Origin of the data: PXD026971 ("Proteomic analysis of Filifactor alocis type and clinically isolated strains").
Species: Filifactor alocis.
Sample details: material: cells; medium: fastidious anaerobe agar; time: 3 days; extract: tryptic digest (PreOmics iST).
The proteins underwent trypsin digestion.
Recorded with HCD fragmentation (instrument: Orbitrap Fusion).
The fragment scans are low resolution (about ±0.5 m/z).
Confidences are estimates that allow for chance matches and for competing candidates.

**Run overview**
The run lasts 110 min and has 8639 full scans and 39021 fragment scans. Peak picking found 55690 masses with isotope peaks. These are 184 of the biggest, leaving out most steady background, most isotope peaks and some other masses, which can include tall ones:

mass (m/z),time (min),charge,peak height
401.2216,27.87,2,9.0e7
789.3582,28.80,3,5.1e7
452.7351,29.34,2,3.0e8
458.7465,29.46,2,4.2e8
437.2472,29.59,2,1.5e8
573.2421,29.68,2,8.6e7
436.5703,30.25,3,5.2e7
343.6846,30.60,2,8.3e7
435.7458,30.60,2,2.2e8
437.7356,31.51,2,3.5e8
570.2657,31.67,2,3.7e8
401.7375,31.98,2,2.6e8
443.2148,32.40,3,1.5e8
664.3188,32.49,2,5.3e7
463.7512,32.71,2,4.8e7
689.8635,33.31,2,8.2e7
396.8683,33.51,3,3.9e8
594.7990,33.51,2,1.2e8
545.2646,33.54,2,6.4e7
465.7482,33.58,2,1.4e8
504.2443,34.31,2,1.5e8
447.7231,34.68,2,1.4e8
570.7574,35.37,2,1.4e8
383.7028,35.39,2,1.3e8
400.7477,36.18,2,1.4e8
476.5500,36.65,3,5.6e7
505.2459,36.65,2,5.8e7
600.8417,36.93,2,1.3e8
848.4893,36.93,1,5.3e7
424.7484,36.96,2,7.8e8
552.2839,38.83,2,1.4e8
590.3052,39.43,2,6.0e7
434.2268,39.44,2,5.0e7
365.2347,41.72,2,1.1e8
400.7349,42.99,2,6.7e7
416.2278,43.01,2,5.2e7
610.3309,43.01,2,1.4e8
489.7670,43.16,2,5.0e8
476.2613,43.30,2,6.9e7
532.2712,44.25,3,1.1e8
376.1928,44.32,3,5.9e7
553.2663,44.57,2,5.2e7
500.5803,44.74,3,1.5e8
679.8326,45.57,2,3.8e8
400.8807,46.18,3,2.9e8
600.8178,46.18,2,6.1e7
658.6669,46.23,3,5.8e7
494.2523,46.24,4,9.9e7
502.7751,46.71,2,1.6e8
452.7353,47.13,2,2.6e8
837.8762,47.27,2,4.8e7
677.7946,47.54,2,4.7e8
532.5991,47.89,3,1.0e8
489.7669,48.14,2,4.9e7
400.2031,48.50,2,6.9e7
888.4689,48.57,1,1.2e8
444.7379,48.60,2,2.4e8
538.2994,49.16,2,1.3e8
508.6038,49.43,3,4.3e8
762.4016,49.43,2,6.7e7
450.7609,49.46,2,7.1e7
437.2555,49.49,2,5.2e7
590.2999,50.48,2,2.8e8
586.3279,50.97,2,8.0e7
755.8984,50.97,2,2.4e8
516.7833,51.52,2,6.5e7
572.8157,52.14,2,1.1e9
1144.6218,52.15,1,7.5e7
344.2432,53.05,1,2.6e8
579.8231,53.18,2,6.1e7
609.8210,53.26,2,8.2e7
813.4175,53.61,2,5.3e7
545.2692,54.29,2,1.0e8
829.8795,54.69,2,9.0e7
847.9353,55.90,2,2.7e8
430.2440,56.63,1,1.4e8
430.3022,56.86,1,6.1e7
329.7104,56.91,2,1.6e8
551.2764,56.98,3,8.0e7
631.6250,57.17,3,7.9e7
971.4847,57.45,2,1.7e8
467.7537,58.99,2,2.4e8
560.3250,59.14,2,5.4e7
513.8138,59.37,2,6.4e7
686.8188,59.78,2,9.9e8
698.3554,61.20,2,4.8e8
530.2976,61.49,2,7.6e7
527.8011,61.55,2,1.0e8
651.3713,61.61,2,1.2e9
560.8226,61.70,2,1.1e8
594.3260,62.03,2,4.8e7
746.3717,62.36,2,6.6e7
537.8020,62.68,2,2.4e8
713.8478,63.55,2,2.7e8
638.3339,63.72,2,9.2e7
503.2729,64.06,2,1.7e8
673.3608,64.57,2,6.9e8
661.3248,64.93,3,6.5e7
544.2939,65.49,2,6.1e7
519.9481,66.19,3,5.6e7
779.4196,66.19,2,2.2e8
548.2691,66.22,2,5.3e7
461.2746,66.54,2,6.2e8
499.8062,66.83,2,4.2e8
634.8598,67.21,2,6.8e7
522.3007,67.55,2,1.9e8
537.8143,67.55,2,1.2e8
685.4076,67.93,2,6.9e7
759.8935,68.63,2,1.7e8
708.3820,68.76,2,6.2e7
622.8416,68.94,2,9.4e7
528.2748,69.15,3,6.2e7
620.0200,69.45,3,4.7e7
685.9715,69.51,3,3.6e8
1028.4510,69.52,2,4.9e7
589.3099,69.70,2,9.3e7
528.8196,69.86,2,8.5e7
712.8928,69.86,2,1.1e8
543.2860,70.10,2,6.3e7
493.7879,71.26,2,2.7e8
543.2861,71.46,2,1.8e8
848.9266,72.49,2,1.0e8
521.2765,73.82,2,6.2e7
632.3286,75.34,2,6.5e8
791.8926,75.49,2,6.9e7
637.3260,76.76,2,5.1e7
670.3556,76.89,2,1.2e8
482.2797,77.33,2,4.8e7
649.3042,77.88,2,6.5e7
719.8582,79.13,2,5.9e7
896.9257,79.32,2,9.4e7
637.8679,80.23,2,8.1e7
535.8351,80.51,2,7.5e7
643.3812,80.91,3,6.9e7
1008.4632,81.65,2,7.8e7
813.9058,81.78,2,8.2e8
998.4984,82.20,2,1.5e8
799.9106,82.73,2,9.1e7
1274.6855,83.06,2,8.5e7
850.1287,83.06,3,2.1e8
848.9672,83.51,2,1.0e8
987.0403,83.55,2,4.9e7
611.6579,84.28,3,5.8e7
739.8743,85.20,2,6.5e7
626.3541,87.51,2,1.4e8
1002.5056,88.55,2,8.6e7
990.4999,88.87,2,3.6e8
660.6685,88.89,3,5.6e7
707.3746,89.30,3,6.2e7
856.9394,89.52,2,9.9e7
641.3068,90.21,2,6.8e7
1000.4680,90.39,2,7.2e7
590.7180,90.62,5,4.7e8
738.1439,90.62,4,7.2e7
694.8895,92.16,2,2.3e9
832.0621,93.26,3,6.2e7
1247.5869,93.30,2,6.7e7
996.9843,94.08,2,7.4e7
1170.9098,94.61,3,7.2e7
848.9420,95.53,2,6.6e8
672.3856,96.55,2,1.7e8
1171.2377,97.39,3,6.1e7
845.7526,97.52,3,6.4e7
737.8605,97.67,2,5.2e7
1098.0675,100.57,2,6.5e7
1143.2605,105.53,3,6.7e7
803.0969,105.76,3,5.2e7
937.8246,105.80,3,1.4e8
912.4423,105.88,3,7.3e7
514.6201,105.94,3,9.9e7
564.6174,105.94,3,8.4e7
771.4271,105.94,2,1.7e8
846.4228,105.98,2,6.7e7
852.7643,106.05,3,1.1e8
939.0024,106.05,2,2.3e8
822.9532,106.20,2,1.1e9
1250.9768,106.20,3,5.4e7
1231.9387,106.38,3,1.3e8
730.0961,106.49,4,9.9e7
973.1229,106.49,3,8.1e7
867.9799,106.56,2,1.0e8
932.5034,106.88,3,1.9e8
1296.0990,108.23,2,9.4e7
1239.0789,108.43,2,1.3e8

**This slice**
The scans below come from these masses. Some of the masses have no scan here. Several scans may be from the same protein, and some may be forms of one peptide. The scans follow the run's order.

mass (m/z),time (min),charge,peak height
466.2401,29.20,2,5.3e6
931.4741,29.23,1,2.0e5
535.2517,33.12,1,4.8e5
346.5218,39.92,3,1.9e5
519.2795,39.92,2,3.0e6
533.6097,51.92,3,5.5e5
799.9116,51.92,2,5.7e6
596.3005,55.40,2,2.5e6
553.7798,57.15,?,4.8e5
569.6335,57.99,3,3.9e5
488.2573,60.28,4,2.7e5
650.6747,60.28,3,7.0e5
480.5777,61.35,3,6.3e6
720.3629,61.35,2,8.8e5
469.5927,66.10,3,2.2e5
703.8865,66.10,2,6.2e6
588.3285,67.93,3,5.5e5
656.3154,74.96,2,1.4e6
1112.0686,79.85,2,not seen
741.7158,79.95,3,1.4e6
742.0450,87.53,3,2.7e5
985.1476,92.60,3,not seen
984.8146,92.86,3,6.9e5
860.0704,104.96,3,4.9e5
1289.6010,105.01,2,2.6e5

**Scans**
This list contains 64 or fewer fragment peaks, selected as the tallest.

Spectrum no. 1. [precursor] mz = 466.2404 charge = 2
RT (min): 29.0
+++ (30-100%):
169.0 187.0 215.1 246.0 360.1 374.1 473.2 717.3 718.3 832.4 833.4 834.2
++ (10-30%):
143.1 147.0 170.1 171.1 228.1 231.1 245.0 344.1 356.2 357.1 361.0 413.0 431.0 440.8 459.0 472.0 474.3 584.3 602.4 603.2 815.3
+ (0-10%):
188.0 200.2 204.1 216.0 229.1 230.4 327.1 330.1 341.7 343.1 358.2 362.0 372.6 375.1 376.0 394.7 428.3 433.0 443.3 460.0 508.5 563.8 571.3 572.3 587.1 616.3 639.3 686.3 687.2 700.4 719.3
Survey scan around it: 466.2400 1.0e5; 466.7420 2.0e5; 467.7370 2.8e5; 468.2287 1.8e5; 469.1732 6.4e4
Sequence: VDDEVQVK
Reliability: 0.99
Competing matches: nothing close
Explained peaks:
147.0 → y_1
187.0 → a_2
215.1 → b_2
228.1 → y_2-H2O
246.0 → y_2
330.1 → b_3
356.2 → y_3-H2O
357.1 → y_3-NH3
358.2 → y_3-NH3 M+1
374.1 → y_3
375.1 → y_3 M+1
459.0 → b_4
460.0 → b_4 M+1
473.2 → y_4
602.4 → y_5
686.3 → b_6
700.4 → y_6-NH3
717.3 → y_6
815.3 → y_7-NH3
832.4 → y_7

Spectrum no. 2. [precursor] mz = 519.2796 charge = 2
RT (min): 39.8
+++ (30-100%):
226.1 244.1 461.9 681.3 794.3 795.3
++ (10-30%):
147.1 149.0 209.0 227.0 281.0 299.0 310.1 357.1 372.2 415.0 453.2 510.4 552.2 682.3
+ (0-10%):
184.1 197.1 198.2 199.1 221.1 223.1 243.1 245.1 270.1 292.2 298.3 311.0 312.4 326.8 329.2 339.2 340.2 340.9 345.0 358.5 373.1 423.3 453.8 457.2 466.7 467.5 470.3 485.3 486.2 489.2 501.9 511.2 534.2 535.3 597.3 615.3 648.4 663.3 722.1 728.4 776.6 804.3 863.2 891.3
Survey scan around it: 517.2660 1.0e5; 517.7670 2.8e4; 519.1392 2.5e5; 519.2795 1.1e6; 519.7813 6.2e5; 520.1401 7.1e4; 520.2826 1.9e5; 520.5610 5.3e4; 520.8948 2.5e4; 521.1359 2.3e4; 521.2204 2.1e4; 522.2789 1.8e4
Sequence: DKIEELYK
Reliability: 0.99
Competing matches: nothing close
Explained peaks:
147.1 → y_1
226.1 → b_2-H2O
244.1 → b_2
292.2 → y_2-H2O
310.1 → y_2
329.2 → a_3
339.2 → b_3-H2O
357.1 → b_3
423.3 → y_3
461.9 → y_7 2+
510.4 → precursor-H2O 2+
534.2 → y_4-H2O
535.3 → y_4-NH3
552.2 → y_4
597.3 → b_5-H2O
615.3 → b_5
663.3 → y_5-H2O
681.3 → y_5
728.4 → b_6
794.3 → y_6
795.3 → y_6 M+1
891.3 → b_7

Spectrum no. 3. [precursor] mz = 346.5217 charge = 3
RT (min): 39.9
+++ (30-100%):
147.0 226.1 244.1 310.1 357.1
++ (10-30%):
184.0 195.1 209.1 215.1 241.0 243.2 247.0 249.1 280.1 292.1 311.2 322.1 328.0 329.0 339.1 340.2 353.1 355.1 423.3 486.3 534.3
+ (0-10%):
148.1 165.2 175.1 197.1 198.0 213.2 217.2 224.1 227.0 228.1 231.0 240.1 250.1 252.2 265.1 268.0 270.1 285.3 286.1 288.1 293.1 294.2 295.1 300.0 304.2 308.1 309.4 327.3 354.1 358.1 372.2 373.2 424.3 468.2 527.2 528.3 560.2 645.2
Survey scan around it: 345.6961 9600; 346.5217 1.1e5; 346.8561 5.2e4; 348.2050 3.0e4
Same neutral mass as scan 2, in a different charge state and at about the same time. Shared peaks include that scan's b_2, b_3, y_1, y_2 and y_3.
Sequence: DKIEELYK
Reliability: 0.99
Competing matches: nothing close
Explained peaks:
147.0 → y_1
226.1 → b_2-H2O
244.1 → b_2
292.1 → y_2-H2O
310.1 → y_2
339.1 → b_3-H2O
357.1 → b_3
358.1 → b_3 M+1
423.3 → y_3
424.3 → y_3 M+1
468.2 → b_4-H2O
486.3 → b_4

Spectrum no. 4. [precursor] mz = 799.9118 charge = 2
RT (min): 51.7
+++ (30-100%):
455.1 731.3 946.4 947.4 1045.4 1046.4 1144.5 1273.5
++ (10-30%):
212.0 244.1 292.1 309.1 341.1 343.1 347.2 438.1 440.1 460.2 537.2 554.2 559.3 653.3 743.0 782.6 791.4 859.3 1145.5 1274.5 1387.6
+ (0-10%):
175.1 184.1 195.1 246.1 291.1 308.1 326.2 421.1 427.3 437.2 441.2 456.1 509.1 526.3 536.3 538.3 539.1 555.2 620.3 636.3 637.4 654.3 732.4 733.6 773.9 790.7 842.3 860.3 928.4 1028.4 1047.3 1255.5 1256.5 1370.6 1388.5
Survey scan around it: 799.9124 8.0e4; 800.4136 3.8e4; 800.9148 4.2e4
Sequence: NPNEVVSQGDVITAR
Reliability: 0.99
Competing matches: nothing close
Explained peaks:
175.1 → y_1
184.1 → a_2
195.1 → b_2-NH3
212.0 → b_2
246.1 → y_2
308.1 → b_3-H2O
309.1 → b_3-NH3
326.2 → b_3
347.2 → y_3
437.2 → b_4-H2O
438.1 → b_4-NH3
455.1 → b_4
456.1 → b_4 M+1
460.2 → y_4
526.3 → a_5
536.3 → b_5-H2O
537.2 → b_5-NH3
538.3 → b_5-NH3 M+1
554.2 → b_5
555.2 → b_5 M+1
559.3 → y_5
636.3 → b_6-NH3
653.3 → b_6
654.3 → b_6 M+1
731.3 → y_7
732.4 → y_7 M+1
743.0 → y_14 2+
842.3 → y_8-NH3
859.3 → y_8
860.3 → y_8 M+1
928.4 → y_9-H2O
946.4 → y_9
947.4 → y_9 M+1
1028.4 → y_10-NH3
1045.4 → y_10
1046.4 → y_10 M+1
1144.5 → y_11
1145.5 → y_11 M+1
1255.5 → y_12-H2O
1256.5 → y_12-NH3
1273.5 → y_12
1274.5 → y_12 M+1
1370.6 → y_13-NH3
1387.6 → y_13
1388.5 → y_13 M+1

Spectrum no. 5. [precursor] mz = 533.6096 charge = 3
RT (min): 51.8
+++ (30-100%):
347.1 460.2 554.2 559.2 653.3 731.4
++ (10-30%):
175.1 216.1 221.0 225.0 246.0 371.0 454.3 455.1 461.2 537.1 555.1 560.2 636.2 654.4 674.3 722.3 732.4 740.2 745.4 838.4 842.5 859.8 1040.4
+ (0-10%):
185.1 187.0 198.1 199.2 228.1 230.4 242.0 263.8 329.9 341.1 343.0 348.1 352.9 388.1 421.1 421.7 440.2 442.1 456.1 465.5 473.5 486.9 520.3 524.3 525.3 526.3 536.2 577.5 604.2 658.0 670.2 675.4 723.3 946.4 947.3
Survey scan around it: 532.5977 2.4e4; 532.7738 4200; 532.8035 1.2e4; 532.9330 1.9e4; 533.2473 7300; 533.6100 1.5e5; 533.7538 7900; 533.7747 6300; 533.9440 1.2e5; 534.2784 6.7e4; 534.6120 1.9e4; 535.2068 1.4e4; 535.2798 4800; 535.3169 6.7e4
Same neutral mass as scan 4, in a different charge state and at about the same time. Recurring here: scan 4's b_6, y_1, y_2, y_3, y_4, y_5, y_7 and y_9.
Sequence: NPNEVVSQGDVITAR
Reliability: 0.99
Competing matches: nothing close
Explained peaks:
175.1 → y_1
246.0 → y_2
347.1 → y_3
371.0 → b_7 2+
421.1 → y_8-H2O 2+
454.3 → b_9-H2O 2+
455.1 → b_4
460.2 → y_4
461.2 → y_4 M+1
536.2 → b_5-H2O
537.1 → b_5-NH3
554.2 → b_5
555.1 → b_5 M+1
559.2 → y_5
560.2 → y_5 M+1
636.2 → b_6-NH3
653.3 → b_6
654.4 → b_6 M+1
674.3 → y_6
675.4 → y_6 M+1
731.4 → y_7
732.4 → y_7 M+1
740.2 → b_7
946.4 → y_9
1040.4 → b_10

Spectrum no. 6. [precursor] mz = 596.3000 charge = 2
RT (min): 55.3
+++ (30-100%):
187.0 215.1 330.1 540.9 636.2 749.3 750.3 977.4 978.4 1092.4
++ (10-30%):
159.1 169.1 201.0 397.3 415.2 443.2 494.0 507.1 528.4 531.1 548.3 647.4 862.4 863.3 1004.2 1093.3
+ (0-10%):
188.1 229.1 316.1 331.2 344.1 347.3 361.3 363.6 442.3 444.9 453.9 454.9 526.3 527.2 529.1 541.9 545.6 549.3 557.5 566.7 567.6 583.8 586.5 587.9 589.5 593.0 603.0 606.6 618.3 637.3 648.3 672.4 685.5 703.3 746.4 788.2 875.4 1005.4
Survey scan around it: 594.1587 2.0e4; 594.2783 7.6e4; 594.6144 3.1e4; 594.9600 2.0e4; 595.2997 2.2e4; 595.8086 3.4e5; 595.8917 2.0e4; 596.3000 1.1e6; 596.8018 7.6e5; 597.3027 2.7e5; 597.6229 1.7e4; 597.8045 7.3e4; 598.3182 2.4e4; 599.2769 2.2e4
Sequence: VDDIIEC(+57.02)TVK
Reliability: 0.99
Competing matches: nothing close
Explained peaks:
187.0 → a_2
215.1 → b_2
229.1 → y_2-NH3
330.1 → b_3
347.3 → y_3
415.2 → a_4
443.2 → b_4
507.1 → y_4
618.3 → y_5-H2O
636.2 → y_5
637.3 → y_5 M+1
749.3 → y_6
750.3 → y_6 M+1
862.4 → y_7
863.3 → y_7 M+1
977.4 → y_8
978.4 → y_8 M+1
1092.4 → y_9
1093.3 → y_9 M+1

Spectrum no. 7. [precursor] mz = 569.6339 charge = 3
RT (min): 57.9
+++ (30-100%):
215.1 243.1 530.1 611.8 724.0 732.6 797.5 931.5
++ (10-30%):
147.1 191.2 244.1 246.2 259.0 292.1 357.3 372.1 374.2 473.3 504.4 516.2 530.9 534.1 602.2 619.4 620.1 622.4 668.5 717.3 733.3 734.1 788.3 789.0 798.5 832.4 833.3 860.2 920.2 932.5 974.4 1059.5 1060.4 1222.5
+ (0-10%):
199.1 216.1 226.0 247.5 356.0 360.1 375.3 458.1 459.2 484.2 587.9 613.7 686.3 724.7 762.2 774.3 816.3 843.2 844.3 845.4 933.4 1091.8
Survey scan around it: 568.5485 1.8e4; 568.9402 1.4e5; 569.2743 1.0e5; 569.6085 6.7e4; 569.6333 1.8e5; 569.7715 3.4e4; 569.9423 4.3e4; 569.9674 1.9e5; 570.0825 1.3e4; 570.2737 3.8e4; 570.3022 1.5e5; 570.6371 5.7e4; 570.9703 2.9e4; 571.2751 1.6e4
Compared with scan 1, this peptide measures about 775.41 Da heavier. The peaks in common include that scan's y_1, y_2, y_3, y_4, y_5, y_6 and y_7.
Sequence: IEELYKVDDEVQVK
Reliability: 0.99
Competing matches: nothing close
Explained peaks:
147.1 → y_1
215.1 → a_2
243.1 → b_2
246.2 → y_2
372.1 → b_3
374.2 → y_3
473.3 → y_4
530.1 → y_9 2+
602.2 → y_5
611.8 → y_10 2+
668.5 → y_11 2+
717.3 → y_6
724.0 → y_12-H2O 2+
732.6 → y_12 2+
788.3 → y_13-H2O 2+
797.5 → y_13 2+
832.4 → y_7
931.5 → y_8
932.5 → y_8 M+1
1059.5 → y_9
1060.4 → y_9 M+1
1222.5 → y_10

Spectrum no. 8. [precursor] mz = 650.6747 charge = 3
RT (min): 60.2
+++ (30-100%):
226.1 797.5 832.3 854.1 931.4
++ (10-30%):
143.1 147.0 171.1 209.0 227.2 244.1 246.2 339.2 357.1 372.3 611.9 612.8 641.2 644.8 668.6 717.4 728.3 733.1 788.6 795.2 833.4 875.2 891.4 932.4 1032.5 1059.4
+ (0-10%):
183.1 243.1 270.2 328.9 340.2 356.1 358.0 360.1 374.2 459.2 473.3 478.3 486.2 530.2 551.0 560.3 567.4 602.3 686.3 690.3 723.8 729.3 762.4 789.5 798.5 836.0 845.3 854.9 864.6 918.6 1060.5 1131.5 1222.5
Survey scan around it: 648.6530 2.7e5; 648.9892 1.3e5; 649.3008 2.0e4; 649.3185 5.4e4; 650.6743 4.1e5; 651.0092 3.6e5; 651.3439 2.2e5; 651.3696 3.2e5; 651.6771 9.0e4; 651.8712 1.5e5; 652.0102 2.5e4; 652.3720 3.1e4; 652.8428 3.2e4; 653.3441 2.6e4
Against scan 7, the neutral mass is about 243.12 Da heavier. The peaks in common include that scan's y_7, y_8, y_9, y_9 2+, y_10, y_10 2+, y_11 2+ and y_13 2+. Moved by the same mass, divided by the ion's charge: scan 7's b_2 to 486.2 (b_4 here), y_12 2+ to 854.1 (y_14 2+ here).
Sequence: DKIEELYKVDDEVQVK
Reliability: 0.99
Competing matches: nothing close
Explained peaks:
147.0 → y_1
226.1 → b_2-H2O
244.1 → b_2
246.2 → y_2
339.2 → b_3-H2O
357.1 → b_3
358.0 → b_3 M+1
374.2 → y_3
473.3 → y_4
486.2 → b_4
530.2 → y_9 2+
551.0 → b_9-H2O 2+
560.3 → b_9 2+
602.3 → y_5
611.9 → y_10 2+
644.8 → precursor-H2O 3+
668.6 → y_11 2+
717.4 → y_6
728.3 → b_6
733.1 → y_12 2+
788.6 → y_13-H2O 2+ or b_13 2+
797.5 → y_13 2+
832.3 → y_7
833.4 → y_7 M+1
854.1 → y_14 2+
891.4 → b_7
931.4 → y_8
932.4 → y_8 M+1
1059.4 → y_9
1060.5 → y_9 M+1
1222.5 → y_10

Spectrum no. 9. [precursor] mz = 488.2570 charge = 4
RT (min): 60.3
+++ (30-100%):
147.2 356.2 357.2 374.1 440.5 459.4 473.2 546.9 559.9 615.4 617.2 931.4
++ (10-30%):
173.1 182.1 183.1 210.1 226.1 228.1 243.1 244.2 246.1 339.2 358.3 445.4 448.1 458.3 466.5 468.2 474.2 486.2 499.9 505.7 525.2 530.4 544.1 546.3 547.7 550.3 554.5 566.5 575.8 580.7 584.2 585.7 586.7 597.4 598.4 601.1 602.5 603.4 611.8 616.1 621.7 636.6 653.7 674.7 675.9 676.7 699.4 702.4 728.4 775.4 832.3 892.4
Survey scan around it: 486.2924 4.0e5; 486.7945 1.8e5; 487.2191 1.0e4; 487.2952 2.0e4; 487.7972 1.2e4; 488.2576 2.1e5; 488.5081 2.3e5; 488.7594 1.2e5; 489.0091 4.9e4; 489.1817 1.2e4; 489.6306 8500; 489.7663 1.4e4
The same neutral mass as scan 8, in a different charge state and at about the same time. Shared peaks include scan 8's y_2, y_3, y_4, y_5, y_7, y_8, y_9 2+ and y_10 2+.
Sequence: DKIEELYKVDDEVQVK
Reliability: 0.99
Competing matches: nothing close
Explained peaks:
147.2 → y_1
226.1 → b_2-H2O
244.2 → b_2
246.1 → y_2
339.2 → b_3-H2O
356.2 → y_3-H2O
357.2 → b_3
374.1 → y_3
466.5 → y_8 2+
468.2 → b_4-H2O
473.2 → y_4
474.2 → y_4 M+1
486.2 → b_4
530.4 → y_9 2+
559.9 → b_9 2+
602.5 → y_5
611.8 → y_10 2+
615.4 → b_5
617.2 → b_10 2+
674.7 → b_11 2+
699.4 → y_6-H2O
728.4 → b_6
832.3 → y_7
931.4 → y_8

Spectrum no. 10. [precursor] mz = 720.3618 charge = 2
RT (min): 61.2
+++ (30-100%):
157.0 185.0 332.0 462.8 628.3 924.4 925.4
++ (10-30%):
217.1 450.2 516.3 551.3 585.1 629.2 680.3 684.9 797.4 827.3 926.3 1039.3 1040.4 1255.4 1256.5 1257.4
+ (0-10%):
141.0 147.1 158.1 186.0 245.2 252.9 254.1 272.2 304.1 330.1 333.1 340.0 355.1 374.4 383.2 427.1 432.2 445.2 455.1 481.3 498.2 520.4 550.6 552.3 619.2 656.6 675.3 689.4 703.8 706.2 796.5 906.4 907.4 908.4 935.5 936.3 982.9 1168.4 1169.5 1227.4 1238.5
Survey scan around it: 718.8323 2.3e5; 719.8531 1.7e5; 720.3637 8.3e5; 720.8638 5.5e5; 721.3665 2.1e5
Sequence: ALSEDPFETFRK
Reliability: 0.99
Competing matches: nothing close
Explained peaks:
147.1 → y_1
157.0 → a_2
185.0 → b_2
254.1 → b_3-H2O
272.2 → b_3
383.2 → b_4-H2O
432.2 → y_3-H2O
450.2 → y_3
462.8 → y_7 2+
498.2 → b_5-H2O
516.3 → b_5
520.4 → y_8 2+
551.3 → y_4
552.3 → y_4 M+1
619.2 → y_10-H2O 2+
628.3 → y_10 2+
680.3 → y_5
684.9 → y_11 2+
827.3 → y_6
906.4 → y_7-H2O
907.4 → y_7-NH3
924.4 → y_7
1039.3 → y_8
1040.4 → y_8 M+1
1168.4 → y_9
1169.5 → y_9 M+1
1238.5 → y_10-NH3
1255.4 → y_10

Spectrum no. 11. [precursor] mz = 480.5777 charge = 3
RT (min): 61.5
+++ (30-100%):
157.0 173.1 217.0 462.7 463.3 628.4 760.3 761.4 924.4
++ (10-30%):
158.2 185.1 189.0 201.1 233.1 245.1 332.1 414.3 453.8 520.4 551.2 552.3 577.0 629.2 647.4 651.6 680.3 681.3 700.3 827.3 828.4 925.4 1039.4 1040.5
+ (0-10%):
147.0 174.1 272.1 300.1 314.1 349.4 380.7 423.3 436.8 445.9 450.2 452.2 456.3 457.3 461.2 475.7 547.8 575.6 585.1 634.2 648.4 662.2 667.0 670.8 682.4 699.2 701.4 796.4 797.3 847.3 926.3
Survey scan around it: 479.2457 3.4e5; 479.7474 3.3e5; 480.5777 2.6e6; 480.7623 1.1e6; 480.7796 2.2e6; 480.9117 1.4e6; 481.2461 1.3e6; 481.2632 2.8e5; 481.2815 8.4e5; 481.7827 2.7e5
Same neutral mass as scan 10, at another charge and at about the same time. Shared peaks include scan 10's y_4, y_5, y_6, y_7, y_7 2+, y_8, y_8 2+ and y_10 2+.
Sequence: ALSEDPFETFRK
Reliability: 0.99
Competing matches: nothing close
Explained peaks:
147.0 → y_1
157.0 → a_2
185.1 → b_2
272.1 → b_3
380.7 → b_7 2+
414.3 → y_6 2+
450.2 → y_3
453.8 → y_7-H2O 2+
462.7 → y_7 2+
520.4 → y_8 2+
551.2 → y_4
585.1 → y_9 2+
628.4 → y_10 2+
647.4 → b_11 2+
662.2 → y_5-H2O
680.3 → y_5
681.3 → y_5 M+1
760.3 → b_7
761.4 → b_7 M+1
827.3 → y_6
924.4 → y_7
925.4 → y_7 M+1
1039.4 → y_8
1040.5 → y_8 M+1

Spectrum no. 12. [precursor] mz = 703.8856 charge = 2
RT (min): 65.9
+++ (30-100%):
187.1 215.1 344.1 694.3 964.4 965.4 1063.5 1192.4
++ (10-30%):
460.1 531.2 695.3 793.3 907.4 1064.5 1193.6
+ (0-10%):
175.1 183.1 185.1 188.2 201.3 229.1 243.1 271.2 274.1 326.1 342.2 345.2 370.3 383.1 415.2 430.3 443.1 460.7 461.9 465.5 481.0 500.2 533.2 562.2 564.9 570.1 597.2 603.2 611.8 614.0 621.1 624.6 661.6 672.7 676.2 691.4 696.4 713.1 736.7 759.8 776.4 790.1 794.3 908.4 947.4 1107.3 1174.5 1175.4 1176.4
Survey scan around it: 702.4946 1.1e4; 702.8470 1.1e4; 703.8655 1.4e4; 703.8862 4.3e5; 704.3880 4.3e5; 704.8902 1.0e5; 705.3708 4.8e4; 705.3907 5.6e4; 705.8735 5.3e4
Sequence: TLEVGNVYTGVVR
Reliability: 0.99
Competing matches: nothing close
Explained peaks:
175.1 → y_1
187.1 → a_2
215.1 → b_2
274.1 → y_2
326.1 → b_3-H2O
344.1 → b_3
415.2 → a_4
430.3 → y_4
443.1 → b_4
500.2 → b_5
531.2 → y_5
597.2 → b_6-NH3
676.2 → y_6-H2O
694.3 → y_6
776.4 → y_7-NH3
793.3 → y_7
794.3 → y_7 M+1
907.4 → y_8
908.4 → y_8 M+1
947.4 → y_9-NH3
964.4 → y_9
965.4 → y_9 M+1
1063.5 → y_10
1064.5 → y_10 M+1
1174.5 → y_11-H2O
1175.4 → y_11-NH3
1176.4 → y_11-NH3 M+1
1192.4 → y_11
1193.6 → y_11 M+1

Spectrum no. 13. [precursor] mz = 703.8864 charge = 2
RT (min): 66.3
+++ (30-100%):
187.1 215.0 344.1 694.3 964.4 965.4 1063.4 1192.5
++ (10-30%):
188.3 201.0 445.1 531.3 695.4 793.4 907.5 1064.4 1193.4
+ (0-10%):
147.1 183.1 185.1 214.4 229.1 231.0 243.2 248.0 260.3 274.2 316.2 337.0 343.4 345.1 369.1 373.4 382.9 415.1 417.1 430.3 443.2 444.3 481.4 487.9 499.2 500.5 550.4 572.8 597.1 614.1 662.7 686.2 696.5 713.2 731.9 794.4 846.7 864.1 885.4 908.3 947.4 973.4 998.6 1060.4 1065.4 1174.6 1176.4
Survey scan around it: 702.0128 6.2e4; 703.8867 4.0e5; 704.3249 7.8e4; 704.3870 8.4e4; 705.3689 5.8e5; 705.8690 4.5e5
Same precursor as scan 12 and at about the same time. Shared peaks include scan 12's y_4, y_5, y_6, y_7, y_8, y_9, y_10 and y_11.
Sequence: TLEVGNVYTGVVR
Reliability: 0.99
Competing matches: nothing close
Explained peaks:
187.1 → a_2
215.0 → b_2
274.2 → y_2
316.2 → a_3
344.1 → b_3
415.1 → a_4
430.3 → y_4
443.2 → b_4
531.3 → y_5
614.1 → b_6
694.3 → y_6
695.4 → y_6 M+1
713.2 → b_7
793.4 → y_7
794.4 → y_7 M+1
907.5 → y_8
908.3 → y_8 M+1
947.4 → y_9-NH3
964.4 → y_9
965.4 → y_9 M+1
1063.4 → y_10
1064.4 → y_10 M+1
1174.6 → y_11-H2O
1192.5 → y_11
1193.4 → y_11 M+1

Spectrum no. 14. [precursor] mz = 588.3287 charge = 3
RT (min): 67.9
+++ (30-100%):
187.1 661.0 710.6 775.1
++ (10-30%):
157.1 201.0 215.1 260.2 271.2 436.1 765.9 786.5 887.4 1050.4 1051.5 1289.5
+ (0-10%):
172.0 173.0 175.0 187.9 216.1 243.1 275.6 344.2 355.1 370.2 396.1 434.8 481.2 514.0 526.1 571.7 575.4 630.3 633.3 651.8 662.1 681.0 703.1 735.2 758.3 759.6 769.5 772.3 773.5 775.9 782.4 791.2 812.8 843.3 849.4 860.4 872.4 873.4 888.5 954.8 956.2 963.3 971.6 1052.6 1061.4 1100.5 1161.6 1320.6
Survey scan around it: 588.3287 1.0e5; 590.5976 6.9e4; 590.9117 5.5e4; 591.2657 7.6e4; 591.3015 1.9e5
Relative to scan 13, this peptide measures about 356.21 Da heavier. Shared peaks include that scan's b_2 and b_3. Moved by the same mass: scan 13's y_2 to 630.3 (y_5 here), y_4 to 786.5 (y_7 here), y_5 to 887.4 (y_8 here), y_6 to 1050.4 (y_9 here), y_9 to 1320.6 (y_12 here).
Sequence: TLEVGNVYTGVVRDIK
Reliability: 0.99
Competing matches: nothing close
Explained peaks:
187.1 → a_2
215.1 → b_2
243.1 → y_2-NH3
260.2 → y_2
344.2 → b_3
526.1 → y_9 2+
575.4 → y_10 2+
630.3 → y_5
661.0 → y_12 2+
710.6 → y_13 2+
765.9 → y_14-H2O 2+
769.5 → y_7-NH3
775.1 → y_14 2+
786.5 → y_7
887.4 → y_8
888.5 → y_8 M+1
1050.4 → y_9
1051.5 → y_9 M+1
1320.6 → y_12

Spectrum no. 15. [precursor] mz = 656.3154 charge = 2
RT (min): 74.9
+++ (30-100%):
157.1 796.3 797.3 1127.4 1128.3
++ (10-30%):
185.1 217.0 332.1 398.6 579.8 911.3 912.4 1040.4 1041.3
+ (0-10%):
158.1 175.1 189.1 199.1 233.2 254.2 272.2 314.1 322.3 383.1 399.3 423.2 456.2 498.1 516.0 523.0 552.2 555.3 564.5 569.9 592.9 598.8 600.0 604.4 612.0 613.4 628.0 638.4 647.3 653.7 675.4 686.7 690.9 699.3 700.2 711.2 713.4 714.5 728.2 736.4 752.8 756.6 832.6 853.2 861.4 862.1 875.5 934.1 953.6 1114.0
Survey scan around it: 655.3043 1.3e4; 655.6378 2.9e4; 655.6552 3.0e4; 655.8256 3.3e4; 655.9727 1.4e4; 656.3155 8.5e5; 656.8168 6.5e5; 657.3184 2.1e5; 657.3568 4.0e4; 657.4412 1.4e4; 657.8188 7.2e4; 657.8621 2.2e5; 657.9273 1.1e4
Against scan 10, this peptide measures about 128.09 Da lighter. Recurring here: that scan's b_2, b_3 and b_5. Moved by the same mass: that scan's y_3 to 322.3 (y_2 here), y_4 to 423.2 (y_3 here), y_5 to 552.2 (y_4 here), y_6 to 699.3 (y_5 here), y_7 to 796.3 (y_6 here).
Sequence: ALSEDPFETFR
Reliability: 0.99
Competing matches: nothing close
Explained peaks:
157.1 → a_2
175.1 → y_1
185.1 → b_2
254.2 → b_3-H2O
272.2 → b_3
322.3 → y_2
383.1 → b_4-H2O
398.6 → y_6 2+
423.2 → y_3
456.2 → y_7 2+
498.1 → b_5-H2O
516.0 → b_5
552.2 → y_4
613.4 → b_6
647.3 → precursor-H2O 2+
699.3 → y_5
700.2 → y_5 M+1
796.3 → y_6
797.3 → y_6 M+1
911.3 → y_7
912.4 → y_7 M+1
1040.4 → y_8
1041.3 → y_8 M+1
1127.4 → y_9
1128.3 → y_9 M+1

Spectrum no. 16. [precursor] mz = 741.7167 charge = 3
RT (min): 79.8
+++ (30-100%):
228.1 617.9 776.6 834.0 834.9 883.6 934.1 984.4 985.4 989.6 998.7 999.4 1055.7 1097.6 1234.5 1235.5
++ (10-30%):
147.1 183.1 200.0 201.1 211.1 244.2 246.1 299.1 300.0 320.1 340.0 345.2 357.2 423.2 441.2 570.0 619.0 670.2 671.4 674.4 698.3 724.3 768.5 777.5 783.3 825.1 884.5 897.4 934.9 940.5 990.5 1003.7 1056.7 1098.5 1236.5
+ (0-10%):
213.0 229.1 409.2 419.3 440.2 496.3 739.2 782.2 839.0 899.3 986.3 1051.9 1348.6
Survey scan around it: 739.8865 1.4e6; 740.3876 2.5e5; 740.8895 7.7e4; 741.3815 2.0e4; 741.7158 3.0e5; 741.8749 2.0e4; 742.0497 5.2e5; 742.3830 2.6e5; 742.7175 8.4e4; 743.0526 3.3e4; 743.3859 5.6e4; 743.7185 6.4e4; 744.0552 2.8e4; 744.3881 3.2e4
Sequence: LNETVDGFIHISNLSSSYVK
Reliability: 0.99
Competing matches: nothing close
Explained peaks:
147.1 → y_1
211.1 → b_2-NH3
228.1 → b_2
246.1 → y_2
340.0 → b_3-NH3
357.2 → b_3
409.2 → y_3
440.2 → b_4-H2O
441.2 → b_4-NH3
496.3 → y_4
617.9 → y_11 2+
670.2 → y_6
674.4 → y_12 2+
776.6 → y_14 2+
783.3 → y_7
825.1 → y_15-H2O 2+
834.0 → y_15 2+
883.6 → y_16 2+
897.4 → y_8
934.1 → y_17 2+
984.4 → y_9
985.4 → y_9 M+1
989.6 → b_18 2+
998.7 → y_18 2+
1055.7 → y_19 2+
1097.6 → y_10
1098.5 → y_10 M+1
1234.5 → y_11
1235.5 → y_11 M+1

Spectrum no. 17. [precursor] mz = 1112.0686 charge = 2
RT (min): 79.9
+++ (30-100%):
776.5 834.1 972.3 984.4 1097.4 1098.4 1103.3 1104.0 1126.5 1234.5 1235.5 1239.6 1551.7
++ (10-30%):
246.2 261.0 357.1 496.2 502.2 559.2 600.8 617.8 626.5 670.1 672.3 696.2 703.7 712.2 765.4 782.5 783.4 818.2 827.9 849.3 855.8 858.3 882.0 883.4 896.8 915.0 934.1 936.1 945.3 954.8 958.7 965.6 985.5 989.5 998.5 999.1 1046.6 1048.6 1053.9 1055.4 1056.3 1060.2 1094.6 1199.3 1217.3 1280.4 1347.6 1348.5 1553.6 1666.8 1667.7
The same neutral mass as scan 16, at another charge and at about the same time. Recurring here: that scan's y_11, y_11 2+, y_14 2+, y_15 2+, y_16 2+, y_17 2+, y_18 2+ and y_19 2+.
Sequence: LNETVDGFIHISNLSSSYVK
Reliability: 0.99
Competing matches: nothing close
Explained peaks:
246.2 → y_2
357.1 → b_3
496.2 → y_4
617.8 → y_11 2+
670.1 → y_6
672.3 → b_6
712.2 → b_7-NH3
765.4 → y_7-H2O
776.5 → y_14 2+
834.1 → y_15 2+
858.3 → b_8-H2O
883.4 → y_16 2+
934.1 → y_17 2+
972.3 → b_9-NH3
984.4 → y_9
985.5 → y_9 M+1
989.5 → b_9
998.5 → y_18 2+
1055.4 → y_19 2+
1097.4 → y_10
1098.4 → y_10 M+1
1103.3 → precursor-H2O 2+
1104.0 → precursor-NH3 2+
1126.5 → b_10
1234.5 → y_11
1235.5 → y_11 M+1
1239.6 → b_11
1347.6 → y_12
1348.5 → y_12 M+1
1551.7 → y_14
1553.6 → b_14
1666.8 → y_15
1667.7 → y_15 M+1

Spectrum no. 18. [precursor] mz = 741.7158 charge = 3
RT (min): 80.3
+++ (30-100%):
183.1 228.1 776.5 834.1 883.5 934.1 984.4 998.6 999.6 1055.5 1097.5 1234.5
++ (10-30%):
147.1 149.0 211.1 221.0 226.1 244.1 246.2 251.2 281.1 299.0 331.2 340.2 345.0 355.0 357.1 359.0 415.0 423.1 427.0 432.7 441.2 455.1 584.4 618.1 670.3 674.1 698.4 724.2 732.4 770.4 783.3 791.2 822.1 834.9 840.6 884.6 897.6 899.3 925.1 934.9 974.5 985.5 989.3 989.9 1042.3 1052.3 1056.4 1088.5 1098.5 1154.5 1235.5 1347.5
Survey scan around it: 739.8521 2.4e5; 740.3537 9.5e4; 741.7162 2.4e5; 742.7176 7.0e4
Same precursor as scan 16 and at about the same time. Shared peaks include that scan's y_11, y_11 2+, y_14 2+, y_15 2+, y_16 2+, y_17 2+, y_18 2+ and y_19 2+.
Sequence: LNETVDGFIHISNLSSSYVK
Reliability: 0.99
Competing matches: nothing close
Explained peaks:
147.1 → y_1
211.1 → b_2-NH3
228.1 → b_2
246.2 → y_2
357.1 → b_3
441.2 → b_4-NH3
618.1 → y_11 2+
670.3 → y_6
776.5 → y_14 2+
783.3 → y_7
834.1 → y_15 2+
883.5 → y_16 2+
897.6 → y_8
925.1 → y_17-H2O 2+
934.1 → y_17 2+
984.4 → y_9
985.5 → y_9 M+1
998.6 → y_18 2+
1055.5 → y_19 2+
1097.5 → y_10
1098.5 → y_10 M+1
1234.5 → y_11
1235.5 → y_11 M+1
1347.5 → y_12

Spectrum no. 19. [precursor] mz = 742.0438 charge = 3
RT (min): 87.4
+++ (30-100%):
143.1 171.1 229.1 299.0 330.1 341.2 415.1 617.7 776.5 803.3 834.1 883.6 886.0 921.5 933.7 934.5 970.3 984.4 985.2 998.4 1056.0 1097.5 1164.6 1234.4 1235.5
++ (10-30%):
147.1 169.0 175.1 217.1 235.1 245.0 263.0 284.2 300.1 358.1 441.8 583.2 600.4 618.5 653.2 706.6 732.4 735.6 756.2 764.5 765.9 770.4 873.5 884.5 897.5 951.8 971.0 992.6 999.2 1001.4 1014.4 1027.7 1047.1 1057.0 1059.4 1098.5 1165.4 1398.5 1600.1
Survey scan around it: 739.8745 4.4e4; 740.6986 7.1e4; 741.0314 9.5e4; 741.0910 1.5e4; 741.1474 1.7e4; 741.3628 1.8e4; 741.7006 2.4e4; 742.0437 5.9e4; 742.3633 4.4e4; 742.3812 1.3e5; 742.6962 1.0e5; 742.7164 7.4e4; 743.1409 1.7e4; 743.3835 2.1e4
Relative to scan 16, this peptide measures about 0.98 Da heavier. The peaks in common include scan 16's y_11, y_11 2+, y_14 2+, y_15 2+, y_16 2+, y_17 2+, y_18 2+ and y_19 2+.
Sequence: LN(+0.98)ETVDGFIHISNLSSSYVK
Reliability: 0.98
Competing matches: nothing close
Explained peaks:
147.1 → y_1
229.1 → b_2
330.1 → a_3
358.1 → b_3
583.2 → y_5
617.7 → y_11 2+
653.2 → y_6-NH3
776.5 → y_14 2+
834.1 → y_15 2+
883.6 → y_16 2+
897.5 → y_8
934.5 → y_17 2+
984.4 → y_9
985.2 → y_9 M+1
998.4 → y_18 2+
1047.1 → y_19-H2O 2+
1056.0 → y_19 2+
1097.5 → y_10
1098.5 → y_10 M+1
1234.4 → y_11
1235.5 → y_11 M+1

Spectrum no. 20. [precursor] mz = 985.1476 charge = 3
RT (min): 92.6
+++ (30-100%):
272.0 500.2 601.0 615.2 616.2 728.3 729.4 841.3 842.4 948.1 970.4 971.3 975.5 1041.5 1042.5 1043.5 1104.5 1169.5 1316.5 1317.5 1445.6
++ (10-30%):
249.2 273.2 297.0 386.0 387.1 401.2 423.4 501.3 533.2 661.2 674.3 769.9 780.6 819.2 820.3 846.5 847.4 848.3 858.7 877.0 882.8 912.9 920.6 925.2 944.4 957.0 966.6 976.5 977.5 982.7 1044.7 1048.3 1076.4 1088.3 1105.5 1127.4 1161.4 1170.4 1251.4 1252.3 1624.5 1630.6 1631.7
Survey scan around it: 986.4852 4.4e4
Sequence: FVKDEDLQEFAGQEFQAEIIDVEPR selected as M+1
Reliability: 0.95
Competing matches: nothing close
Explained peaks:
272.0 → y_2
401.2 → y_3
500.2 → y_4
615.2 → y_5
728.3 → y_6
729.4 → y_6 M+1
819.2 → b_14 2+ or a_7
841.3 → y_7
842.4 → y_7 M+1
847.4 → b_7
925.2 → y_16 2+
970.4 → y_8
971.3 → y_8 M+1
975.5 → b_8
976.5 → b_8 M+1
1041.5 → y_9
1042.5 → y_9 M+1
1076.4 → a_9
1104.5 → b_9
1105.5 → b_9 M+1
1169.5 → y_10 or b_20 2+
1251.4 → b_10
1252.3 → b_10 M+1
1316.5 → y_11
1317.5 → y_11 M+1
1445.6 → y_12
1630.6 → y_14
1631.7 → y_14 M+1

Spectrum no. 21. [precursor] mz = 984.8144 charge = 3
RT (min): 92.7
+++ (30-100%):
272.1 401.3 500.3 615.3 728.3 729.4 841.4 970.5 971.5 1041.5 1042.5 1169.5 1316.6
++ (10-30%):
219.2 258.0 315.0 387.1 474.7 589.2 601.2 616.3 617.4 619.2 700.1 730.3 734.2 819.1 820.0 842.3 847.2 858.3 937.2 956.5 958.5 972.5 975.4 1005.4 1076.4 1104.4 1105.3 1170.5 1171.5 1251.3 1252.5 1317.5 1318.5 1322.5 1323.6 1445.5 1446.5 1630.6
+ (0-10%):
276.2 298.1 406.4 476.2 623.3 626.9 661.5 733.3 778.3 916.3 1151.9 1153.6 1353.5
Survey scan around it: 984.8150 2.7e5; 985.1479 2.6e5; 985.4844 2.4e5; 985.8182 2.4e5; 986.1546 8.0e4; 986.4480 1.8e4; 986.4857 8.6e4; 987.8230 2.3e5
Sequence: FVKDEDLQEFAGQEFQAEIIDVEPR
Reliability: 0.99
Competing matches: nothing close
Explained peaks:
219.2 → a_2
272.1 → y_2
401.3 → y_3
500.3 → y_4
601.2 → b_5-H2O
615.3 → y_5
616.3 → y_5 M+1
619.2 → b_5
728.3 → y_6
729.4 → y_6 M+1
734.2 → b_6
778.3 → y_13-H2O 2+
819.1 → b_14 2+
841.4 → y_7
842.3 → y_7 M+1
847.2 → b_7
956.5 → b_16 2+
958.5 → b_8-NH3
970.5 → y_8
971.5 → y_8 M+1
975.4 → b_8
1041.5 → y_9
1042.5 → y_9 M+1
1076.4 → a_9
1104.4 → b_9
1105.3 → b_9 M+1
1169.5 → y_10 or b_20 2+
1251.3 → b_10
1252.5 → b_10 M+1
1316.6 → y_11
1317.5 → y_11 M+1
1322.5 → b_11
1323.6 → b_11 M+1
1353.5 → y_23 2+
1445.5 → y_12
1446.5 → y_12 M+1
1630.6 → y_14

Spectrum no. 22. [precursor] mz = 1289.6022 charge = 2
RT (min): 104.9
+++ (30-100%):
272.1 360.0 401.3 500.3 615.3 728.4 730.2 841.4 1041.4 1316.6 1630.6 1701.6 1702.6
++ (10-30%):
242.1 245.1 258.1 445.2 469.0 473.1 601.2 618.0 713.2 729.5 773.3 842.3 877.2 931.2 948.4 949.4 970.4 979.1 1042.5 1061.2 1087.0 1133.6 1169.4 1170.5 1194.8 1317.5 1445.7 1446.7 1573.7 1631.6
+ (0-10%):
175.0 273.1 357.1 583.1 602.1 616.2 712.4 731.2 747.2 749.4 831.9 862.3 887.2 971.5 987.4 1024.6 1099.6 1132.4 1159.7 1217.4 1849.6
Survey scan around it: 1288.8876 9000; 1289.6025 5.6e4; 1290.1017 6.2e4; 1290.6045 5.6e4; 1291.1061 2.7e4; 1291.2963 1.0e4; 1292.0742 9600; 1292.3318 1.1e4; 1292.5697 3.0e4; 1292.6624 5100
Relative to scan 21, this peptide measures about 374.23 Da lighter. The peaks in common include that scan's y_5, y_6, y_7, y_8, y_9, y_11, y_12 and y_14. Shifted by that mass: scan 21's b_5 to 245.1 (b_2 here), b_6 to 360.0 (b_3 here), b_7 to 473.1 (b_4 here), b_8 to 601.2 (b_5 here), b_9 to 730.2 (b_6 here).
Sequence: DEDLQEFAGQEFQAEIIDVEPR
Reliability: 0.99
Competing matches: nothing close
Explained peaks:
175.0 → y_1
245.1 → b_2
272.1 → y_2
360.0 → b_3
401.3 → y_3
445.2 → a_4
473.1 → b_4
500.3 → y_4
583.1 → b_5-H2O
601.2 → b_5
602.1 → b_5 M+1
615.3 → y_5
616.2 → y_5 M+1
712.4 → b_6-H2O
713.2 → b_6-NH3
728.4 → y_6
729.5 → y_6 M+1
730.2 → b_6
731.2 → b_6 M+1
841.4 → y_7
842.3 → y_7 M+1
877.2 → b_7
931.2 → b_8-NH3
948.4 → b_8
949.4 → b_8 M+1
970.4 → y_8
971.5 → y_8 M+1
987.4 → b_9-H2O
1024.6 → y_9-NH3
1041.4 → y_9
1042.5 → y_9 M+1
1133.6 → b_10
1169.4 → y_10
1170.5 → y_10 M+1
1316.6 → y_11
1317.5 → y_11 M+1
1445.7 → y_12
1446.7 → y_12 M+1
1573.7 → y_13
1630.6 → y_14
1631.6 → y_14 M+1
1701.6 → y_15
1702.6 → y_15 M+1

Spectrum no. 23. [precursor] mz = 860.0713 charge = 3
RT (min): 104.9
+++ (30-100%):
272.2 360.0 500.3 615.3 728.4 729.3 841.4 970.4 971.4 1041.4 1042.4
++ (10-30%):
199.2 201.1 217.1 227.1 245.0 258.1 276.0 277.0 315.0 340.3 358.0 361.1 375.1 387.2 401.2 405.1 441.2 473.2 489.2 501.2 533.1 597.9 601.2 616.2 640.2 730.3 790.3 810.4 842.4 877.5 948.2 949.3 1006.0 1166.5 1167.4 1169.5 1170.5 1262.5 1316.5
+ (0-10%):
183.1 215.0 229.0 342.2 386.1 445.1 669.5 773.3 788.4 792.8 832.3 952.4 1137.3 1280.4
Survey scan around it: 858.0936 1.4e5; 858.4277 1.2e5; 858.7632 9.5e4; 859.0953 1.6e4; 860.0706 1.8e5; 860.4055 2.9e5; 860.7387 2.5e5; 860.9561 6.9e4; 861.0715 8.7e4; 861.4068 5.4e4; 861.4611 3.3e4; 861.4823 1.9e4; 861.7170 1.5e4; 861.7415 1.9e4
Same neutral mass as scan 22, at another charge and at about the same time. Shared peaks include scan 22's y_4, y_5, y_6, y_7, y_8, y_9, y_10 and y_11.
Sequence: DEDLQEFAGQEFQAEIIDVEPR
Reliability: 0.99
Competing matches: nothing close
Explained peaks:
201.1 → y_3 2+
217.1 → a_2
245.0 → b_2
272.2 → y_2
360.0 → b_3
361.1 → b_3 M+1
401.2 → y_3
445.1 → a_4
473.2 → b_4
500.3 → y_4
501.2 → y_4 M+1
601.2 → b_5
615.3 → y_5
616.2 → y_5 M+1
728.4 → y_6
729.3 → y_6 M+1
841.4 → y_7
842.4 → y_7 M+1
948.2 → b_8
949.3 → b_8 M+1
970.4 → y_8
971.4 → y_8 M+1
1041.4 → y_9
1042.4 → y_9 M+1
1167.4 → y_20 2+
1169.5 → y_10
1262.5 → b_11
1316.5 → y_11

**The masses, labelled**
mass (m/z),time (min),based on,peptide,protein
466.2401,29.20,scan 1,VDDEVQVK,S1 RNA binding domain protein (E8RKC9)
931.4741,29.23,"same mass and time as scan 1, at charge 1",VDDEVQVK,S1 RNA binding domain protein (E8RKC9)
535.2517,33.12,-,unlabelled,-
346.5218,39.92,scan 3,DKIEELYK,S1 RNA binding domain protein (E8RKC9)
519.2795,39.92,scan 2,DKIEELYK,S1 RNA binding domain protein (E8RKC9)
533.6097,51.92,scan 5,NPNEVVSQGDVITAR,S1 RNA binding domain protein (E8RKC9)
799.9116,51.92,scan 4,NPNEVVSQGDVITAR,S1 RNA binding domain protein (E8RKC9)
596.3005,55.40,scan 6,VDDIIEC(+57.02)TVK,S1 RNA binding domain protein (E8RKC9)
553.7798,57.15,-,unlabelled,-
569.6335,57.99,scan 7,IEELYKVDDEVQVK,S1 RNA binding domain protein (E8RKC9)
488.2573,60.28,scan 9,DKIEELYKVDDEVQVK,S1 RNA binding domain protein (E8RKC9)
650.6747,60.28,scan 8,DKIEELYKVDDEVQVK,S1 RNA binding domain protein (E8RKC9)
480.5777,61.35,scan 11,ALSEDPFETFRK,S1 RNA binding domain protein (E8RKC9)
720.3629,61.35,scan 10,ALSEDPFETFRK,S1 RNA binding domain protein (E8RKC9)
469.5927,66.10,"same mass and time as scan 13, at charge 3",TLEVGNVYTGVVR,S1 RNA binding domain protein (E8RKC9)
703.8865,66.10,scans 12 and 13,TLEVGNVYTGVVR,S1 RNA binding domain protein (E8RKC9)
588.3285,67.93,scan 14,TLEVGNVYTGVVRDIK,S1 RNA binding domain protein (E8RKC9)
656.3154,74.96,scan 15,ALSEDPFETFR,S1 RNA binding domain protein (E8RKC9)
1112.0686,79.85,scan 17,LNETVDGFIHISNLSSSYVK,S1 RNA binding domain protein (E8RKC9)
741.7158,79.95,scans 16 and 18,LNETVDGFIHISNLSSSYVK,S1 RNA binding domain protein (E8RKC9)
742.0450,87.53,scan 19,LN(+0.98)ETVDGFIHISNLSSSYVK,S1 RNA binding domain protein (E8RKC9)
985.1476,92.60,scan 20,FVKDEDLQEFAGQEFQAEIIDVEPR selected as M+1,S1 RNA binding domain protein (E8RKC9)
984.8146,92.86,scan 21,FVKDEDLQEFAGQEFQAEIIDVEPR,S1 RNA binding domain protein (E8RKC9)
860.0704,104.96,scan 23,DEDLQEFAGQEFQAEIIDVEPR,S1 RNA binding domain protein (E8RKC9)
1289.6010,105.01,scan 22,DEDLQEFAGQEFQAEIIDVEPR,S1 RNA binding domain protein (E8RKC9)

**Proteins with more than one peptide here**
- Scans 1, 2, 3, 4, 5, 6, 7, 8, 9, 10, 11, 12, 13, 14, 15, 16, 17, 18, 19, 20, 21, 22 and 23: 13 peptides of S1 RNA binding domain protein (HMPREF0389_01731, E8RKC9). These scans cover residues 135-159, 185-200, 226-241, 258-269, 273-282 and 293-327 of its 394 residues.